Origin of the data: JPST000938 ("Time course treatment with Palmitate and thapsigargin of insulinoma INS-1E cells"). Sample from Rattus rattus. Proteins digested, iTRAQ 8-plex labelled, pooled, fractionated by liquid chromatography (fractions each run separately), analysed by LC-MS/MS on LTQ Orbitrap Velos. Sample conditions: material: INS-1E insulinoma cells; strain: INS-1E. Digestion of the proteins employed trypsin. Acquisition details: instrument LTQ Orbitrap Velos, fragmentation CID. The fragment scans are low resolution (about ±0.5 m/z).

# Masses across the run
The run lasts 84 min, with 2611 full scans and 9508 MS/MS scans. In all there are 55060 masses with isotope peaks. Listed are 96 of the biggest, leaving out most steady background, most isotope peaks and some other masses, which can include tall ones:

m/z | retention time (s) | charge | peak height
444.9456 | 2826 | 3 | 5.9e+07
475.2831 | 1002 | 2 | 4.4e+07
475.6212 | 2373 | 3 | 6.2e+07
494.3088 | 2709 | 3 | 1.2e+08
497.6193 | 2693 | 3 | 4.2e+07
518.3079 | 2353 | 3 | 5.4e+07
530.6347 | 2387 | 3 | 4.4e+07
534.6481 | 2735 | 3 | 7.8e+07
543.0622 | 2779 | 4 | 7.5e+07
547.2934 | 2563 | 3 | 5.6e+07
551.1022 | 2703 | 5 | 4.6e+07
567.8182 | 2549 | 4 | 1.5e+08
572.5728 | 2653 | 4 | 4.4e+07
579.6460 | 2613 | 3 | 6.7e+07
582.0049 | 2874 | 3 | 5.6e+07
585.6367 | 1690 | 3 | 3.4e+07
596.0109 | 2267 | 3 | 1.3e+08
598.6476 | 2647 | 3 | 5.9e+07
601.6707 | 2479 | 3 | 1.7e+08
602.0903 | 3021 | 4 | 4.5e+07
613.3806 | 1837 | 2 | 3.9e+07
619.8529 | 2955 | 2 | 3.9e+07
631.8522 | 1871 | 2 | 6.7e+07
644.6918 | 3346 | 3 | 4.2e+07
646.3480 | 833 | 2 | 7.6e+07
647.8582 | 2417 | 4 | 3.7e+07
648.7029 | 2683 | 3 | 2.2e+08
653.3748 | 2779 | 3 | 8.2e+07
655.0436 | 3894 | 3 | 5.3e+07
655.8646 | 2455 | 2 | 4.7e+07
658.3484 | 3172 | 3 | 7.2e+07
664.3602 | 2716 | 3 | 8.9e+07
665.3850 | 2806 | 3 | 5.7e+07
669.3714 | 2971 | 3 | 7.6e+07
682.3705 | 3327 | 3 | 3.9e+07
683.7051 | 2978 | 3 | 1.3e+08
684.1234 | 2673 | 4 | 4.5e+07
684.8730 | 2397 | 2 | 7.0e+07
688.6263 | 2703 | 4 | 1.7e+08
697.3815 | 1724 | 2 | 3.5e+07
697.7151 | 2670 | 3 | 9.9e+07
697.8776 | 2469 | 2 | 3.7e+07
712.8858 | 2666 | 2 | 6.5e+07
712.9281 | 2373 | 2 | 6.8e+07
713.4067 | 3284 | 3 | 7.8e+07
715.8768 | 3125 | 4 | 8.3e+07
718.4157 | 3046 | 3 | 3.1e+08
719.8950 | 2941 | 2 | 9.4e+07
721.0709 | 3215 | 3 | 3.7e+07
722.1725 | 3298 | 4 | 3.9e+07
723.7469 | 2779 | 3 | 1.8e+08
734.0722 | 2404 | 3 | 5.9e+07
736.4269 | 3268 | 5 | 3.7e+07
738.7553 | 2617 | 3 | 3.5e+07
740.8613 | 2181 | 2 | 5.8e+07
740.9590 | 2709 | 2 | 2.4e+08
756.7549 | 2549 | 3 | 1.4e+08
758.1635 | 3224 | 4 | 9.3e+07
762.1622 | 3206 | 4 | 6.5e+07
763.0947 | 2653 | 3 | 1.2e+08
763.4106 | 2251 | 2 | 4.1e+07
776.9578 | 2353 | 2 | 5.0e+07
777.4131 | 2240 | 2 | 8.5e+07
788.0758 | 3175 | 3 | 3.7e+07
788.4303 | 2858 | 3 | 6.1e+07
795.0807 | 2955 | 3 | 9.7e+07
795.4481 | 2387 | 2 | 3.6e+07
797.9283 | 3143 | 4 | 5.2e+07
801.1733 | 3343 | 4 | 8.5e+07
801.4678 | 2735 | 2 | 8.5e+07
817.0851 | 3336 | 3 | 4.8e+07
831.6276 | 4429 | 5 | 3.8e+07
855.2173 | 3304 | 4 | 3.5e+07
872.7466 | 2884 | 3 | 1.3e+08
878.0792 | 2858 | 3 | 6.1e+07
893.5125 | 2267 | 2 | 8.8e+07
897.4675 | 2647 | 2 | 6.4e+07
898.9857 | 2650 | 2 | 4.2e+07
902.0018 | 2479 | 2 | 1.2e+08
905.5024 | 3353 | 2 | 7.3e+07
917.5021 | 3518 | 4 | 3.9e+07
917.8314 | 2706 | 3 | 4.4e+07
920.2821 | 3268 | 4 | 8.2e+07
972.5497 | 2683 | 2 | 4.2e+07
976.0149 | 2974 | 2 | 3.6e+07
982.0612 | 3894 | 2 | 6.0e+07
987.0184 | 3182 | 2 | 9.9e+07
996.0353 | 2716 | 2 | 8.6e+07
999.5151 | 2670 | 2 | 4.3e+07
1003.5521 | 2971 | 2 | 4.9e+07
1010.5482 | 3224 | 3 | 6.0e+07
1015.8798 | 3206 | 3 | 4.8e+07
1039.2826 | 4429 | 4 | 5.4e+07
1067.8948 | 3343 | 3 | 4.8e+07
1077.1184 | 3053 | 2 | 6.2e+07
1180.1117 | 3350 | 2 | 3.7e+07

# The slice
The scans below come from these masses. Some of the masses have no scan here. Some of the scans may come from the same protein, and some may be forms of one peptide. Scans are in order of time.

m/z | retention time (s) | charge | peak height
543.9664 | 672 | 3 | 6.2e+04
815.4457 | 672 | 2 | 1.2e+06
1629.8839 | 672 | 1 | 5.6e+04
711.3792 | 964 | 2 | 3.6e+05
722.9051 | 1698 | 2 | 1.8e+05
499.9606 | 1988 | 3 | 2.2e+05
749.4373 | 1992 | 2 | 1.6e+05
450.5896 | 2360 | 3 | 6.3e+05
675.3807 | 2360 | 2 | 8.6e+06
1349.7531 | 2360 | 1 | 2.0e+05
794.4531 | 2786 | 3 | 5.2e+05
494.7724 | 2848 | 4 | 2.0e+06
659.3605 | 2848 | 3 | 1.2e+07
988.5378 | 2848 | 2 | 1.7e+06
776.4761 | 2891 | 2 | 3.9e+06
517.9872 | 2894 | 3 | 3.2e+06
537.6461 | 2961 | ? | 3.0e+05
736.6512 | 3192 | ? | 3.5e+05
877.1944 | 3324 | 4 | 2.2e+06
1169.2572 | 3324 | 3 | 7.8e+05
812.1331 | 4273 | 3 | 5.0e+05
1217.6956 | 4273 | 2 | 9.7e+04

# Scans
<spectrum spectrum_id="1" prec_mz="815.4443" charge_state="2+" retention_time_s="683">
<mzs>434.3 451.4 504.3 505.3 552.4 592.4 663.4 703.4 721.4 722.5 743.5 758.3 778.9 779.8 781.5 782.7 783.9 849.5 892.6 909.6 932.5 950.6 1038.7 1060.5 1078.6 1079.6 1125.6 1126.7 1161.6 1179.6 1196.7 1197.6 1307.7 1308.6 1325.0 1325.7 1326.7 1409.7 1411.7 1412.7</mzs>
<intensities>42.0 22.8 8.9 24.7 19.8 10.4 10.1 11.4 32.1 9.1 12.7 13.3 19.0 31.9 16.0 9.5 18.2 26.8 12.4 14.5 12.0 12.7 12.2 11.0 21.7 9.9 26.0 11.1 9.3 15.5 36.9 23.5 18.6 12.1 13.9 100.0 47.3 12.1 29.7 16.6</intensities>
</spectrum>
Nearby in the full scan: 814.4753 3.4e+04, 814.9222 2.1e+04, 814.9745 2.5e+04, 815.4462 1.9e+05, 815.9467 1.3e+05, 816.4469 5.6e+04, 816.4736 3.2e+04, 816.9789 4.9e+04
Annotated peaks: 451.4: y1 +K(+304.21) | 552.4: y2 +T | 781.5: y4 +TQ | 909.6: y5 +Q | 1038.7: y6 +E | 1125.6: y7 +S | 1196.7: y8 +A | 434.3: b1 +(+304.21)-E | 505.3: b2 +A | 592.4: b3 +S | 721.4: b4 +E | 849.5: b5 +Q | 950.6: b6 +T | 1078.6: b7 +Q | 1179.6: b8 +T | 663.4: y3-NH3 | 892.6: y5-NH3 | 703.4: b4-H2O | 932.5: b6-H2O | 1060.5: b7-H2O | 1161.6: b8-H2O | 722.5: b4 13C | 782.7: y4 13C | 1079.6: b7 13C | 1126.7: y7 13C | 1197.6: y8 13C
Possible peptides:
1. (+304.21)-EASEQTQTK(+304.21) [99%]
Protein: peptidylprolyl isomerase (Fkbp15, A0A8I6A7U0, Rattus norvegicus)

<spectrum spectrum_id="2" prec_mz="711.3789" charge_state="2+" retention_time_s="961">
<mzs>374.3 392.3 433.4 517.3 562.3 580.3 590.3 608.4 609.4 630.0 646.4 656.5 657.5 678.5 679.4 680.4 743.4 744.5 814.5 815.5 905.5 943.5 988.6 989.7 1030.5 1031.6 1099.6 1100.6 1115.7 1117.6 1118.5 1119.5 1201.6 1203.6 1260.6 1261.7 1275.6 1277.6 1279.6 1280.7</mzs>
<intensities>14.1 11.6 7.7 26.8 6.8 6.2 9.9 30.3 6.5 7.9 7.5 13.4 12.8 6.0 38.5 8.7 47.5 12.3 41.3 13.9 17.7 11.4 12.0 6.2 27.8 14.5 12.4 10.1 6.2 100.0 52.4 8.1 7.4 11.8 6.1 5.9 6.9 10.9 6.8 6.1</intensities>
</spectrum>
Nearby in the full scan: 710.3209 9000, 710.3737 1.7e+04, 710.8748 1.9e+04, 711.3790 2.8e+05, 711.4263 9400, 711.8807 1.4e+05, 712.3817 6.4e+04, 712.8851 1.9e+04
Annotated peaks: 517.3: y4 | 646.4: y5 +E | 743.4: y6 +P | 814.5: y7 +A | 943.5: y8 +E | 1030.5: y9 +S | 392.3: b1 +(+304.21)-S | 608.4: b3 +SE | 679.4: b4 +A | 905.5: b6 +PE | 590.3: b3-H2O | 988.6: b7-H2O | 580.3: a3 | 609.4: b3 13C | 680.4: b4 13C | 744.5: y6 13C | 815.5: y7 13C | 989.7: b7-H2O 13C | 1031.6: y9 13C
Possible peptides:
1. (+304.21)-SSEAPETLQR [99%]
Protein: Threonine--tRNA ligase, mitochondrial (Tars2, Q68FW7, Rattus norvegicus)

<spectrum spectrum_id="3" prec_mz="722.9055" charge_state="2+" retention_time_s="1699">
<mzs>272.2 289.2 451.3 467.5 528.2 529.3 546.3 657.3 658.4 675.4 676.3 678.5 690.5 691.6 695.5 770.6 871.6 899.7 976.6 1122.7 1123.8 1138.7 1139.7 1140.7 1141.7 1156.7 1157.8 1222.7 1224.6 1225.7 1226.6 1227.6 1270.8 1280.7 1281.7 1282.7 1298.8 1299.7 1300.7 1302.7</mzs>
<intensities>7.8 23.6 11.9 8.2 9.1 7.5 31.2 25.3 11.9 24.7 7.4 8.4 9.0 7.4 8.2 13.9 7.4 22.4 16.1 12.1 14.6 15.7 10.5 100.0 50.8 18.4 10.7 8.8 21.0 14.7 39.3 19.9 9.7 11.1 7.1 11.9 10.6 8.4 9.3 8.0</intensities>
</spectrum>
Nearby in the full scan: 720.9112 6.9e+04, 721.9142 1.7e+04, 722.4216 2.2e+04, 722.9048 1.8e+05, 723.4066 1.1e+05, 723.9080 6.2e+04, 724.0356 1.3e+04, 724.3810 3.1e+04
Annotated peaks: 770.6: y8 | 675.4: b4 | 1270.8: b11 | 657.3: b4-H2O | 658.4: b4-H2O 13C | 676.3: b4 13C
Possible peptides:
1. (+304.21)-EAAVPGTPTAAR [35%]
Protein: Similar to human chromosome 3 open reading frame 80 (C2h3orf80, A0ABK0M4D6, Rattus norvegicus), if the peptide is right

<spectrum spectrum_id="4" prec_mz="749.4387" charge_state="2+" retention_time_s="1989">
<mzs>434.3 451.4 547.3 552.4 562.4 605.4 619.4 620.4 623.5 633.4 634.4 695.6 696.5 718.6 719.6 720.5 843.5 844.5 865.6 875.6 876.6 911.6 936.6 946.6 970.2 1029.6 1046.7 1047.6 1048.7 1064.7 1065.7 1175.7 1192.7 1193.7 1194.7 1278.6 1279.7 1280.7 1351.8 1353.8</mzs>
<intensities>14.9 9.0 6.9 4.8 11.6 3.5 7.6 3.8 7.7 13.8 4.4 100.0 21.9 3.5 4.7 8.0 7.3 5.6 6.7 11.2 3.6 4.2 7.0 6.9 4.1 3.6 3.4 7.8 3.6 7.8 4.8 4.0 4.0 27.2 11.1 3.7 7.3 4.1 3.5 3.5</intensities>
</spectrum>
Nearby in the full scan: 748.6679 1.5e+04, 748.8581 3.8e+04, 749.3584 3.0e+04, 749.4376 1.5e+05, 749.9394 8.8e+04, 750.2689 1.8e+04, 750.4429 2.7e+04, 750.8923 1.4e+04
Annotated peaks: 451.4: y1 +K(+304.21) | 552.4: y2 +T | 623.5: y3 +A | 865.6: y5 +LE | 936.6: y6 +A | 1064.7: y7 +Q | 434.3: b1 +(+304.21)-E | 562.4: b2 +Q | 633.4: b3 +A | 875.6: b5 +LE | 946.6: b6 +A | 1046.7: y7-H2O | 1029.6: b7-H2O | 718.6: a4 | 634.4: b3 13C | 876.6: b5 13C | 1065.7: y7 13C
Possible peptides:
1. (+304.21)-EQALEATK(+304.21) [99%]
Protein: Rhotekin (Rtkn, Q6V7V2, Rattus norvegicus)

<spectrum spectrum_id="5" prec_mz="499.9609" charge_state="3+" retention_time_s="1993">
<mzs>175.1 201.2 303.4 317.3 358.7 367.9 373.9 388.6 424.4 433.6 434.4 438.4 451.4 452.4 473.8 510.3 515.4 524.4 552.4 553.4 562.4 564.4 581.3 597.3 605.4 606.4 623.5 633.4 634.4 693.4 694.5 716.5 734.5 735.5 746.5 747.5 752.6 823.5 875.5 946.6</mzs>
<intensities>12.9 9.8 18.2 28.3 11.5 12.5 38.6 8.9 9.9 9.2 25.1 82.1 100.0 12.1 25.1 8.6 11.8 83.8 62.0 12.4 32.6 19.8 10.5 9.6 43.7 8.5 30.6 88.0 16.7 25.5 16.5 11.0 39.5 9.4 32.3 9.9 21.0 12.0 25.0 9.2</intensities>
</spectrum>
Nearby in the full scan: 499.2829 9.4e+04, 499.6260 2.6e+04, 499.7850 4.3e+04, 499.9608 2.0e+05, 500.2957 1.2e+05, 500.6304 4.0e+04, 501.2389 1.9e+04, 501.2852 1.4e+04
Same neutral mass as scan 4, at another charge and at about the same time. The peaks in common include that scan's b2, b3, b5, b6, y1, y2 and y3.
Annotated peaks: 451.4: y1 +K(+304.21) | 552.4: y2 +T | 623.5: y3 +A | 752.6: y4 +E | 433.6: y5++ +L | 562.4: b2 +(+304.21)-EQ | 633.4: b3 +A | 746.5: b4 +L | 373.9: b4++ | 875.5: b5 +E | 438.4: b5++ | 946.6: b6 +A | 473.8: b6++ | 524.4: b7++ +T | 367.9: y4-H2O++ | 424.4: y5-H2O++ | 515.4: b7-H2O++ | 605.4: a3 | 434.4: b1 or y1-NH3 | 452.4: y1 13C | 553.4: y2 13C | 634.4: b3 13C | 747.5: b4 13C
Possible peptides:
1. (+304.21)-EQALEATK(+304.21) [99%]
Protein: Rhotekin (Rtkn, Q6V7V2, Rattus norvegicus)

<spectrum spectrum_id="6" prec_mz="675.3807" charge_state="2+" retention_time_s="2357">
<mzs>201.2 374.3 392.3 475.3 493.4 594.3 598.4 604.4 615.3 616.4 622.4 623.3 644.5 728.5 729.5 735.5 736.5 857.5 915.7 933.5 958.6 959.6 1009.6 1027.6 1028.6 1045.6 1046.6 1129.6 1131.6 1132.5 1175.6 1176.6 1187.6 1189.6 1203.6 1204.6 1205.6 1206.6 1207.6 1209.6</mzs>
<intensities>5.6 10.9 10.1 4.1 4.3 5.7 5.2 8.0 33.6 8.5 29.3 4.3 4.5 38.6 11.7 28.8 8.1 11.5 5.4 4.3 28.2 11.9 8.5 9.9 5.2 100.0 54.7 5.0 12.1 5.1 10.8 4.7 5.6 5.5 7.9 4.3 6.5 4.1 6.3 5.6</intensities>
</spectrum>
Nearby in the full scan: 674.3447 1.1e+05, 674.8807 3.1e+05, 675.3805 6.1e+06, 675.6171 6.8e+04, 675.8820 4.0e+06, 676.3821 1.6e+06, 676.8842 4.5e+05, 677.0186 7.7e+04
Annotated peaks: 615.3: y5 | 728.5: y6 +L | 857.5: y7 +E | 958.6: y8 +T | 392.3: b1 +(+304.21)-S | 493.4: b2 +T | 622.4: b3 +E | 735.5: b4 +L | 933.5: b6 +PT | 1175.6: b8 +LE | 598.4: y5-NH3 | 475.3: b2-H2O | 604.4: b3-H2O | 915.7: b6-H2O | 594.3: a3 | 616.4: y5 13C | 623.3: b3 13C | 729.5: y6 13C | 736.5: b4 13C | 959.6: y8 13C | 1176.6: b8 13C
Possible peptides:
1. (+304.21)-STELPTLER [99%]
Protein: Threonine--tRNA ligase, mitochondrial (Tars2, Q68FW7, Rattus norvegicus)

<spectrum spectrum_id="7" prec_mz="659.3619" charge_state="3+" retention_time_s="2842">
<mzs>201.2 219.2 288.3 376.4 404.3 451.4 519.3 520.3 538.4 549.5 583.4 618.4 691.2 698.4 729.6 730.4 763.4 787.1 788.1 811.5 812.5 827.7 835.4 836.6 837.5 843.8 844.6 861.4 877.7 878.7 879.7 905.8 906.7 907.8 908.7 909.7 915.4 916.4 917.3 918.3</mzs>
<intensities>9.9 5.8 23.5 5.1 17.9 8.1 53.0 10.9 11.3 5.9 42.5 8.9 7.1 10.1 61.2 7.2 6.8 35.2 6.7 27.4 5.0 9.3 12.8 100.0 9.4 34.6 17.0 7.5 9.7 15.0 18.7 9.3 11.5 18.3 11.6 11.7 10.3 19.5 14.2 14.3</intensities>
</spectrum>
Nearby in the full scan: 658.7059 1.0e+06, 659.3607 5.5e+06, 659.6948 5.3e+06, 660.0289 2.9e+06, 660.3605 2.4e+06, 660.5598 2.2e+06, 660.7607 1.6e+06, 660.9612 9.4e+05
Annotated peaks: 451.4: y1 +K(+304.21) | 538.4: y2 +S | 698.4: y3 +C(+57.02) | 811.5: y4 +L | 729.6: y9++ | 787.1: y10++ +D | 404.3: b1 +(+304.21)-V | 519.3: b2 +D | 618.4: b3 +V | 583.4: b7++ | 763.4: b10++ +LC(+57.02)S | 376.4: a1 | 812.5: y4 13C
Possible peptides:
1. (+304.21)-VDVFREDLC(+57.02)SK(+304.21) [99%]
Protein: Proteasome activator complex subunit 1 (Psme1, Q63797, Rattus norvegicus)

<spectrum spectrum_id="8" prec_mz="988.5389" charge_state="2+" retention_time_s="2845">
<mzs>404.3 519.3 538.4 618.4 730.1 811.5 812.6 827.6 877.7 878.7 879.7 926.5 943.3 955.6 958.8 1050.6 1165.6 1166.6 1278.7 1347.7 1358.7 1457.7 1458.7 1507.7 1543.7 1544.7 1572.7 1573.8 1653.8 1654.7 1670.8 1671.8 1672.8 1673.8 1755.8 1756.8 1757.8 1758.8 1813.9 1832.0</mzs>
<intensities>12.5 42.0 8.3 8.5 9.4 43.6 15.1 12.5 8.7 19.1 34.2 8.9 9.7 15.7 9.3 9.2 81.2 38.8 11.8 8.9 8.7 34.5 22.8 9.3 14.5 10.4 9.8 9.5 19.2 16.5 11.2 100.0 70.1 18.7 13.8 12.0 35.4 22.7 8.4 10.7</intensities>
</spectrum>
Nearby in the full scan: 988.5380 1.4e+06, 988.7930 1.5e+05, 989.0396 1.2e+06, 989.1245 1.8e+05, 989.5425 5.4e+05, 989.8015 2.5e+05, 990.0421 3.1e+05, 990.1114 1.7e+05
The same neutral mass as scan 7, at another charge and at about the same time. Recurring here: that scan's b1, b2, b3, y2 and y4.
Annotated peaks: 538.4: y2 +SK(+304.21) | 811.5: y4 +LC(+57.02) | 926.5: y5 +D | 1358.7: y8 +FRE | 1457.7: y9 +V | 1572.7: y10 +D | 404.3: b1 +(+304.21)-V | 519.3: b2 +D | 618.4: b3 +V | 1050.6: b6 +FRE | 1165.6: b7 +D | 1278.7: b8 +L | 1507.7: b10-H2O | 812.6: y4 13C | 1166.6: b7 13C | 1458.7: y9 13C | 1573.8: y10 13C
Possible peptides:
1. (+304.21)-VDVFREDLC(+57.02)SK(+304.21) [99%]
Protein: Proteasome activator complex subunit 1 (Psme1, Q63797, Rattus norvegicus)

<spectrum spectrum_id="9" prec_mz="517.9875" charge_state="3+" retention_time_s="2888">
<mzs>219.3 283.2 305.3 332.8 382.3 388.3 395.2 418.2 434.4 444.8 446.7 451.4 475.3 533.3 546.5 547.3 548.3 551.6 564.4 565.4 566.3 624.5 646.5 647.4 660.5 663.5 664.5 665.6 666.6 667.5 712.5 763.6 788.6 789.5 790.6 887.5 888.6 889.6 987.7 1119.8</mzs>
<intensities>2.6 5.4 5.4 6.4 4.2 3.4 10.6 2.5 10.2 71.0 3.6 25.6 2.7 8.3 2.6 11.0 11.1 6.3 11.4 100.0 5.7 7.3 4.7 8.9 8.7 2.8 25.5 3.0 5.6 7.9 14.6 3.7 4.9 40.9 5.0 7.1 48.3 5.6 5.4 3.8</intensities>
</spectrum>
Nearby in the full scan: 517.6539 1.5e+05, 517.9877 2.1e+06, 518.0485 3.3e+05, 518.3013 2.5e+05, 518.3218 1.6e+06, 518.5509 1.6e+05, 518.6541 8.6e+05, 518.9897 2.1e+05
Annotated peaks: 451.4: y1 +K(+304.21) | 565.4: y2 +N | 283.2: y2++ | 664.5: y3 +V | 332.8: y3++ | 763.6: y4 +V | 382.3: y4++ | 446.7: y5++ +E | 434.4: b1 +(+304.21)-E | 547.3: b2 +L | 660.5: b3 +L | 789.5: b4 +E | 395.2: b4++ | 888.6: b5 +V | 444.8: b5++ | 548.3: y2-NH3 | 646.5: y3-H2O | 647.4: y3-NH3 | 566.3: y2 13C | 665.6: y3 13C | 790.6: b4 13C | 889.6: b5 13C
Possible peptides:
1. (+304.21)-ELLEVVNK(+304.21) [99%]
Protein: S-adenosylmethionine synthase isoform type-1 (Mat1a, P13444, Rattus norvegicus)

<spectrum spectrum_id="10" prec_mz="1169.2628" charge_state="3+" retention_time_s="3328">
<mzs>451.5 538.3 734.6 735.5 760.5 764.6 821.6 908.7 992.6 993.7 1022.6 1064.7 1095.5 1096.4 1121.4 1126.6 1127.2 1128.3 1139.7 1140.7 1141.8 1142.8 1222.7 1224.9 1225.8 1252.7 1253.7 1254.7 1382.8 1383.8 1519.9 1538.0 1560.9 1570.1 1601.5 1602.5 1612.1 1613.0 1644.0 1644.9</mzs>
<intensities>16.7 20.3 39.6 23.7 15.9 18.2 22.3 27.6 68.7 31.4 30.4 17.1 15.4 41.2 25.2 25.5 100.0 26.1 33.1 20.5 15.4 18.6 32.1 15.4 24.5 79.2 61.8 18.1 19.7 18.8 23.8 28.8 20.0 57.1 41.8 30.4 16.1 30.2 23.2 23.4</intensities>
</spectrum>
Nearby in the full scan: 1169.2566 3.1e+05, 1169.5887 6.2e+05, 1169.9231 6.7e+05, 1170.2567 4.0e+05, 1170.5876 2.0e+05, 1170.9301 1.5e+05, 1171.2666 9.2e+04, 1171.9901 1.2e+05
Annotated peaks: 451.5: y1 +K(+304.21) | 538.3: y2 +S | 734.6: y4 +PV | 821.6: y5 +S | 908.7: y6 +S | 1022.6: y7 +N | 1222.7: y9 +SL | 1382.8: y10 +C(+57.02) | 1519.9: y11 +H | 760.5: y11++ | 764.6: b4 | 992.6: b6 +LD | 1139.7: b7 +F | 1252.7: b8 +L | 1142.8: b16++ | 1224.9: a8 | 735.5: y4 13C | 993.7: b6 13C | 1140.7: b7 13C | 1253.7: b8 13C | 1383.8: y10 13C
Possible peptides:
1. (+42.01)-AAFK(+304.21)LDFLPEM(+15.99)M(+15.99)VDHC(+57.02)SLNSSPVSK(+304.21) [99%]
Protein: CUGBP, Elav-like family member 1 (Celf1, A0A8I6AL51, Rattus norvegicus)

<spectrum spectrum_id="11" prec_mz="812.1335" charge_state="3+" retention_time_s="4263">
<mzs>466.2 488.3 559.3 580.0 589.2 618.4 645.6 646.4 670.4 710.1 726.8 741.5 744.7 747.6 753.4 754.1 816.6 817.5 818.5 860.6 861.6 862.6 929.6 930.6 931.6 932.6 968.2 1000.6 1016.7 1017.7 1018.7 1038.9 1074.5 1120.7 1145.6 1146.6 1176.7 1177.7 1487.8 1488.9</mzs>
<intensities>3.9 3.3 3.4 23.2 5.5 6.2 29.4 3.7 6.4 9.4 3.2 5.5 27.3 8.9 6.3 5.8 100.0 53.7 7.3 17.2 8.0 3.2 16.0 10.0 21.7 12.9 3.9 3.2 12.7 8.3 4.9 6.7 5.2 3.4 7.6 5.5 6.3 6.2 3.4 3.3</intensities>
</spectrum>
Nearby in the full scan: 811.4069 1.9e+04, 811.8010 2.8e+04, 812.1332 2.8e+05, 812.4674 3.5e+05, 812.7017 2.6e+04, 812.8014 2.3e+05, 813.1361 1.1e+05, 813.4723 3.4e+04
Annotated peaks: 816.6: y7 | 929.6: y8 +L | 1016.7: y9 +S | 1145.6: y10 +E | 618.4: b3 +(+304.21)-SII | 747.6: b4 +E | 860.6: b5 +I | 931.6: b6 +A | 1018.7: b7 +S | 1176.7: b9 +TG | 645.6: b10++ +I | 710.1: b11++ +E | 1000.6: b7-H2O | 1487.8: b12-H2O | 744.7: b12-H2O++ | 817.5: y7 13C | 861.6: b5 13C | 930.6: y8 13C | 932.6: b6 13C | 1017.7: y9 13C | 1146.6: y10 13C | 1488.9: b12-H2O 13C
Possible peptides:
1. (+304.21)-SIIEIASTGIESLPVNFALR [99%]
Protein: Tripartite motif-containing protein 59 (Trim59, B5DF13, Rattus norvegicus)

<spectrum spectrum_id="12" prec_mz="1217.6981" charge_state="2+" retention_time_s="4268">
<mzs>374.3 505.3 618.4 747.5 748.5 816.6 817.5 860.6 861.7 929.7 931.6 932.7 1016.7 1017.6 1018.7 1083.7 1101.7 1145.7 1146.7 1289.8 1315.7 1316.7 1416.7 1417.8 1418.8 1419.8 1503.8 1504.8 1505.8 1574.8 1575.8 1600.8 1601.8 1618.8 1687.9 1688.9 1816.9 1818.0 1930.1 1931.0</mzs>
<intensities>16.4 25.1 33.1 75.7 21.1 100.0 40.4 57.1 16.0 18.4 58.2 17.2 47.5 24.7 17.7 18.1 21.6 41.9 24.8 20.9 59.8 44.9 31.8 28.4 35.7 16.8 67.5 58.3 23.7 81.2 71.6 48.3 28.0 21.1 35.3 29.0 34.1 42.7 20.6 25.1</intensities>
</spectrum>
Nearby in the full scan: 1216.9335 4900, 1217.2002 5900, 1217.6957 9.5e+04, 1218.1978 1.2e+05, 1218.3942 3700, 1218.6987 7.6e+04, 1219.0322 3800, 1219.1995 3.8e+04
Same neutral mass as scan 11, at another charge and at about the same time. Recurring here: that scan's b3, b4, b5, b6, y7, y8, y9 and y10.
Annotated peaks: 816.6: y7 | 929.7: y8 +L | 1016.7: y9 +S | 1145.7: y10 +E | 1315.7: y12 +GI | 1416.7: y13 +T | 1503.8: y14 +S | 1574.8: y15 +A | 1687.9: y16 +I | 1816.9: y17 +E | 1930.1: y18 +I | 505.3: b2 +(+304.21)-SI | 618.4: b3 +I | 747.5: b4 +E | 860.6: b5 +I | 931.6: b6 +A | 1289.8: b10 | 1418.8: b11 +E | 1618.8: b13 +SL | 1101.7: b8-H2O | 1600.8: b13-H2O | 748.5: b4 13C | 817.5: y7 13C | 861.7: b5 13C | 932.7: b6 13C | 1017.6: y9 13C | 1146.7: y10 13C | 1316.7: y12 13C | 1417.8: y13 13C | 1419.8: b11 13C | 1504.8: y14 13C | 1575.8: y15 13C | 1601.8: b13-H2O 13C | 1688.9: y16 13C | 1818.0: y17 13C | 1931.0: y18 13C
Possible peptides:
1. (+304.21)-SIIEIASTGIESLPVNFALR [99%]
Protein: Tripartite motif-containing protein 59 (Trim59, B5DF13, Rattus norvegicus)

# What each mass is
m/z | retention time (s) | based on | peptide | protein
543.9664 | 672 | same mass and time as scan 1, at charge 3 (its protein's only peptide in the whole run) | (+304.21)-EASEQTQTK(+304.21) | Fkbp15 (rests on one peptide)
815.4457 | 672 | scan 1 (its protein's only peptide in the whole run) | (+304.21)-EASEQTQTK(+304.21) | Fkbp15 (rests on one peptide)
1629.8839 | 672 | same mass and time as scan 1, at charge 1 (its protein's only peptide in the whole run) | (+304.21)-EASEQTQTK(+304.21) | Fkbp15 (rests on one peptide)
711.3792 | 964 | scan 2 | (+304.21)-SSEAPETLQR | Tars2
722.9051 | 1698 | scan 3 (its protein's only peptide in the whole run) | (+304.21)-EAAVPGTPTAAR (only a guess) | C2h3orf80, if the peptide is right (rests on one peptide)
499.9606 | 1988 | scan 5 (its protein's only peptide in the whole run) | (+304.21)-EQALEATK(+304.21) | Rtkn (rests on one peptide)
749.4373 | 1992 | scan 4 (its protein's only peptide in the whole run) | (+304.21)-EQALEATK(+304.21) | Rtkn (rests on one peptide)
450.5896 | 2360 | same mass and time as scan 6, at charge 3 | (+304.21)-STELPTLER | Tars2
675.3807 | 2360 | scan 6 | (+304.21)-STELPTLER | Tars2
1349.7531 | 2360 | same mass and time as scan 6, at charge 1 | (+304.21)-STELPTLER | Tars2
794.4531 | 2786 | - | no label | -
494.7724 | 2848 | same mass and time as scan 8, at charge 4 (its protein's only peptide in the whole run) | (+304.21)-VDVFREDLC(+57.02)SK(+304.21) | Psme1 (rests on one peptide)
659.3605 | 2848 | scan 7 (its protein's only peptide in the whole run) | (+304.21)-VDVFREDLC(+57.02)SK(+304.21) | Psme1 (rests on one peptide)
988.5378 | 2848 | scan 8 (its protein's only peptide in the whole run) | (+304.21)-VDVFREDLC(+57.02)SK(+304.21) | Psme1 (rests on one peptide)
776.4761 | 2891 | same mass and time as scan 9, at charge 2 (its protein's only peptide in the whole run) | (+304.21)-ELLEVVNK(+304.21) | Mat1a (rests on one peptide)
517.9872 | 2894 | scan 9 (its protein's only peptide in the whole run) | (+304.21)-ELLEVVNK(+304.21) | Mat1a (rests on one peptide)
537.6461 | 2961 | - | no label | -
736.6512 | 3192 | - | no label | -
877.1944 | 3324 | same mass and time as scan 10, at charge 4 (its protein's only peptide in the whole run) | (+42.01)-AAFK(+304.21)LDFLPEM(+15.99)M(+15.99)VDHC(+57.02)SLNSSPVSK(+304.21) | Celf1 (rests on one peptide)
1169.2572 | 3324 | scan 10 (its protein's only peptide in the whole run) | (+42.01)-AAFK(+304.21)LDFLPEM(+15.99)M(+15.99)VDHC(+57.02)SLNSSPVSK(+304.21) | Celf1 (rests on one peptide)
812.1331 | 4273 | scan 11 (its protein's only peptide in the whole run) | (+304.21)-SIIEIASTGIESLPVNFALR | Trim59 (rests on one peptide)
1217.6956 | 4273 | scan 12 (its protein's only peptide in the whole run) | (+304.21)-SIIEIASTGIESLPVNFALR | Trim59 (rests on one peptide)

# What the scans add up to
- Scans 2 and 6: 2 peptides of Threonine--tRNA ligase, mitochondrial (Tars2, Q68FW7, Rattus norvegicus). These scans cover residues 180-188 and 271-280 of its 723 residues.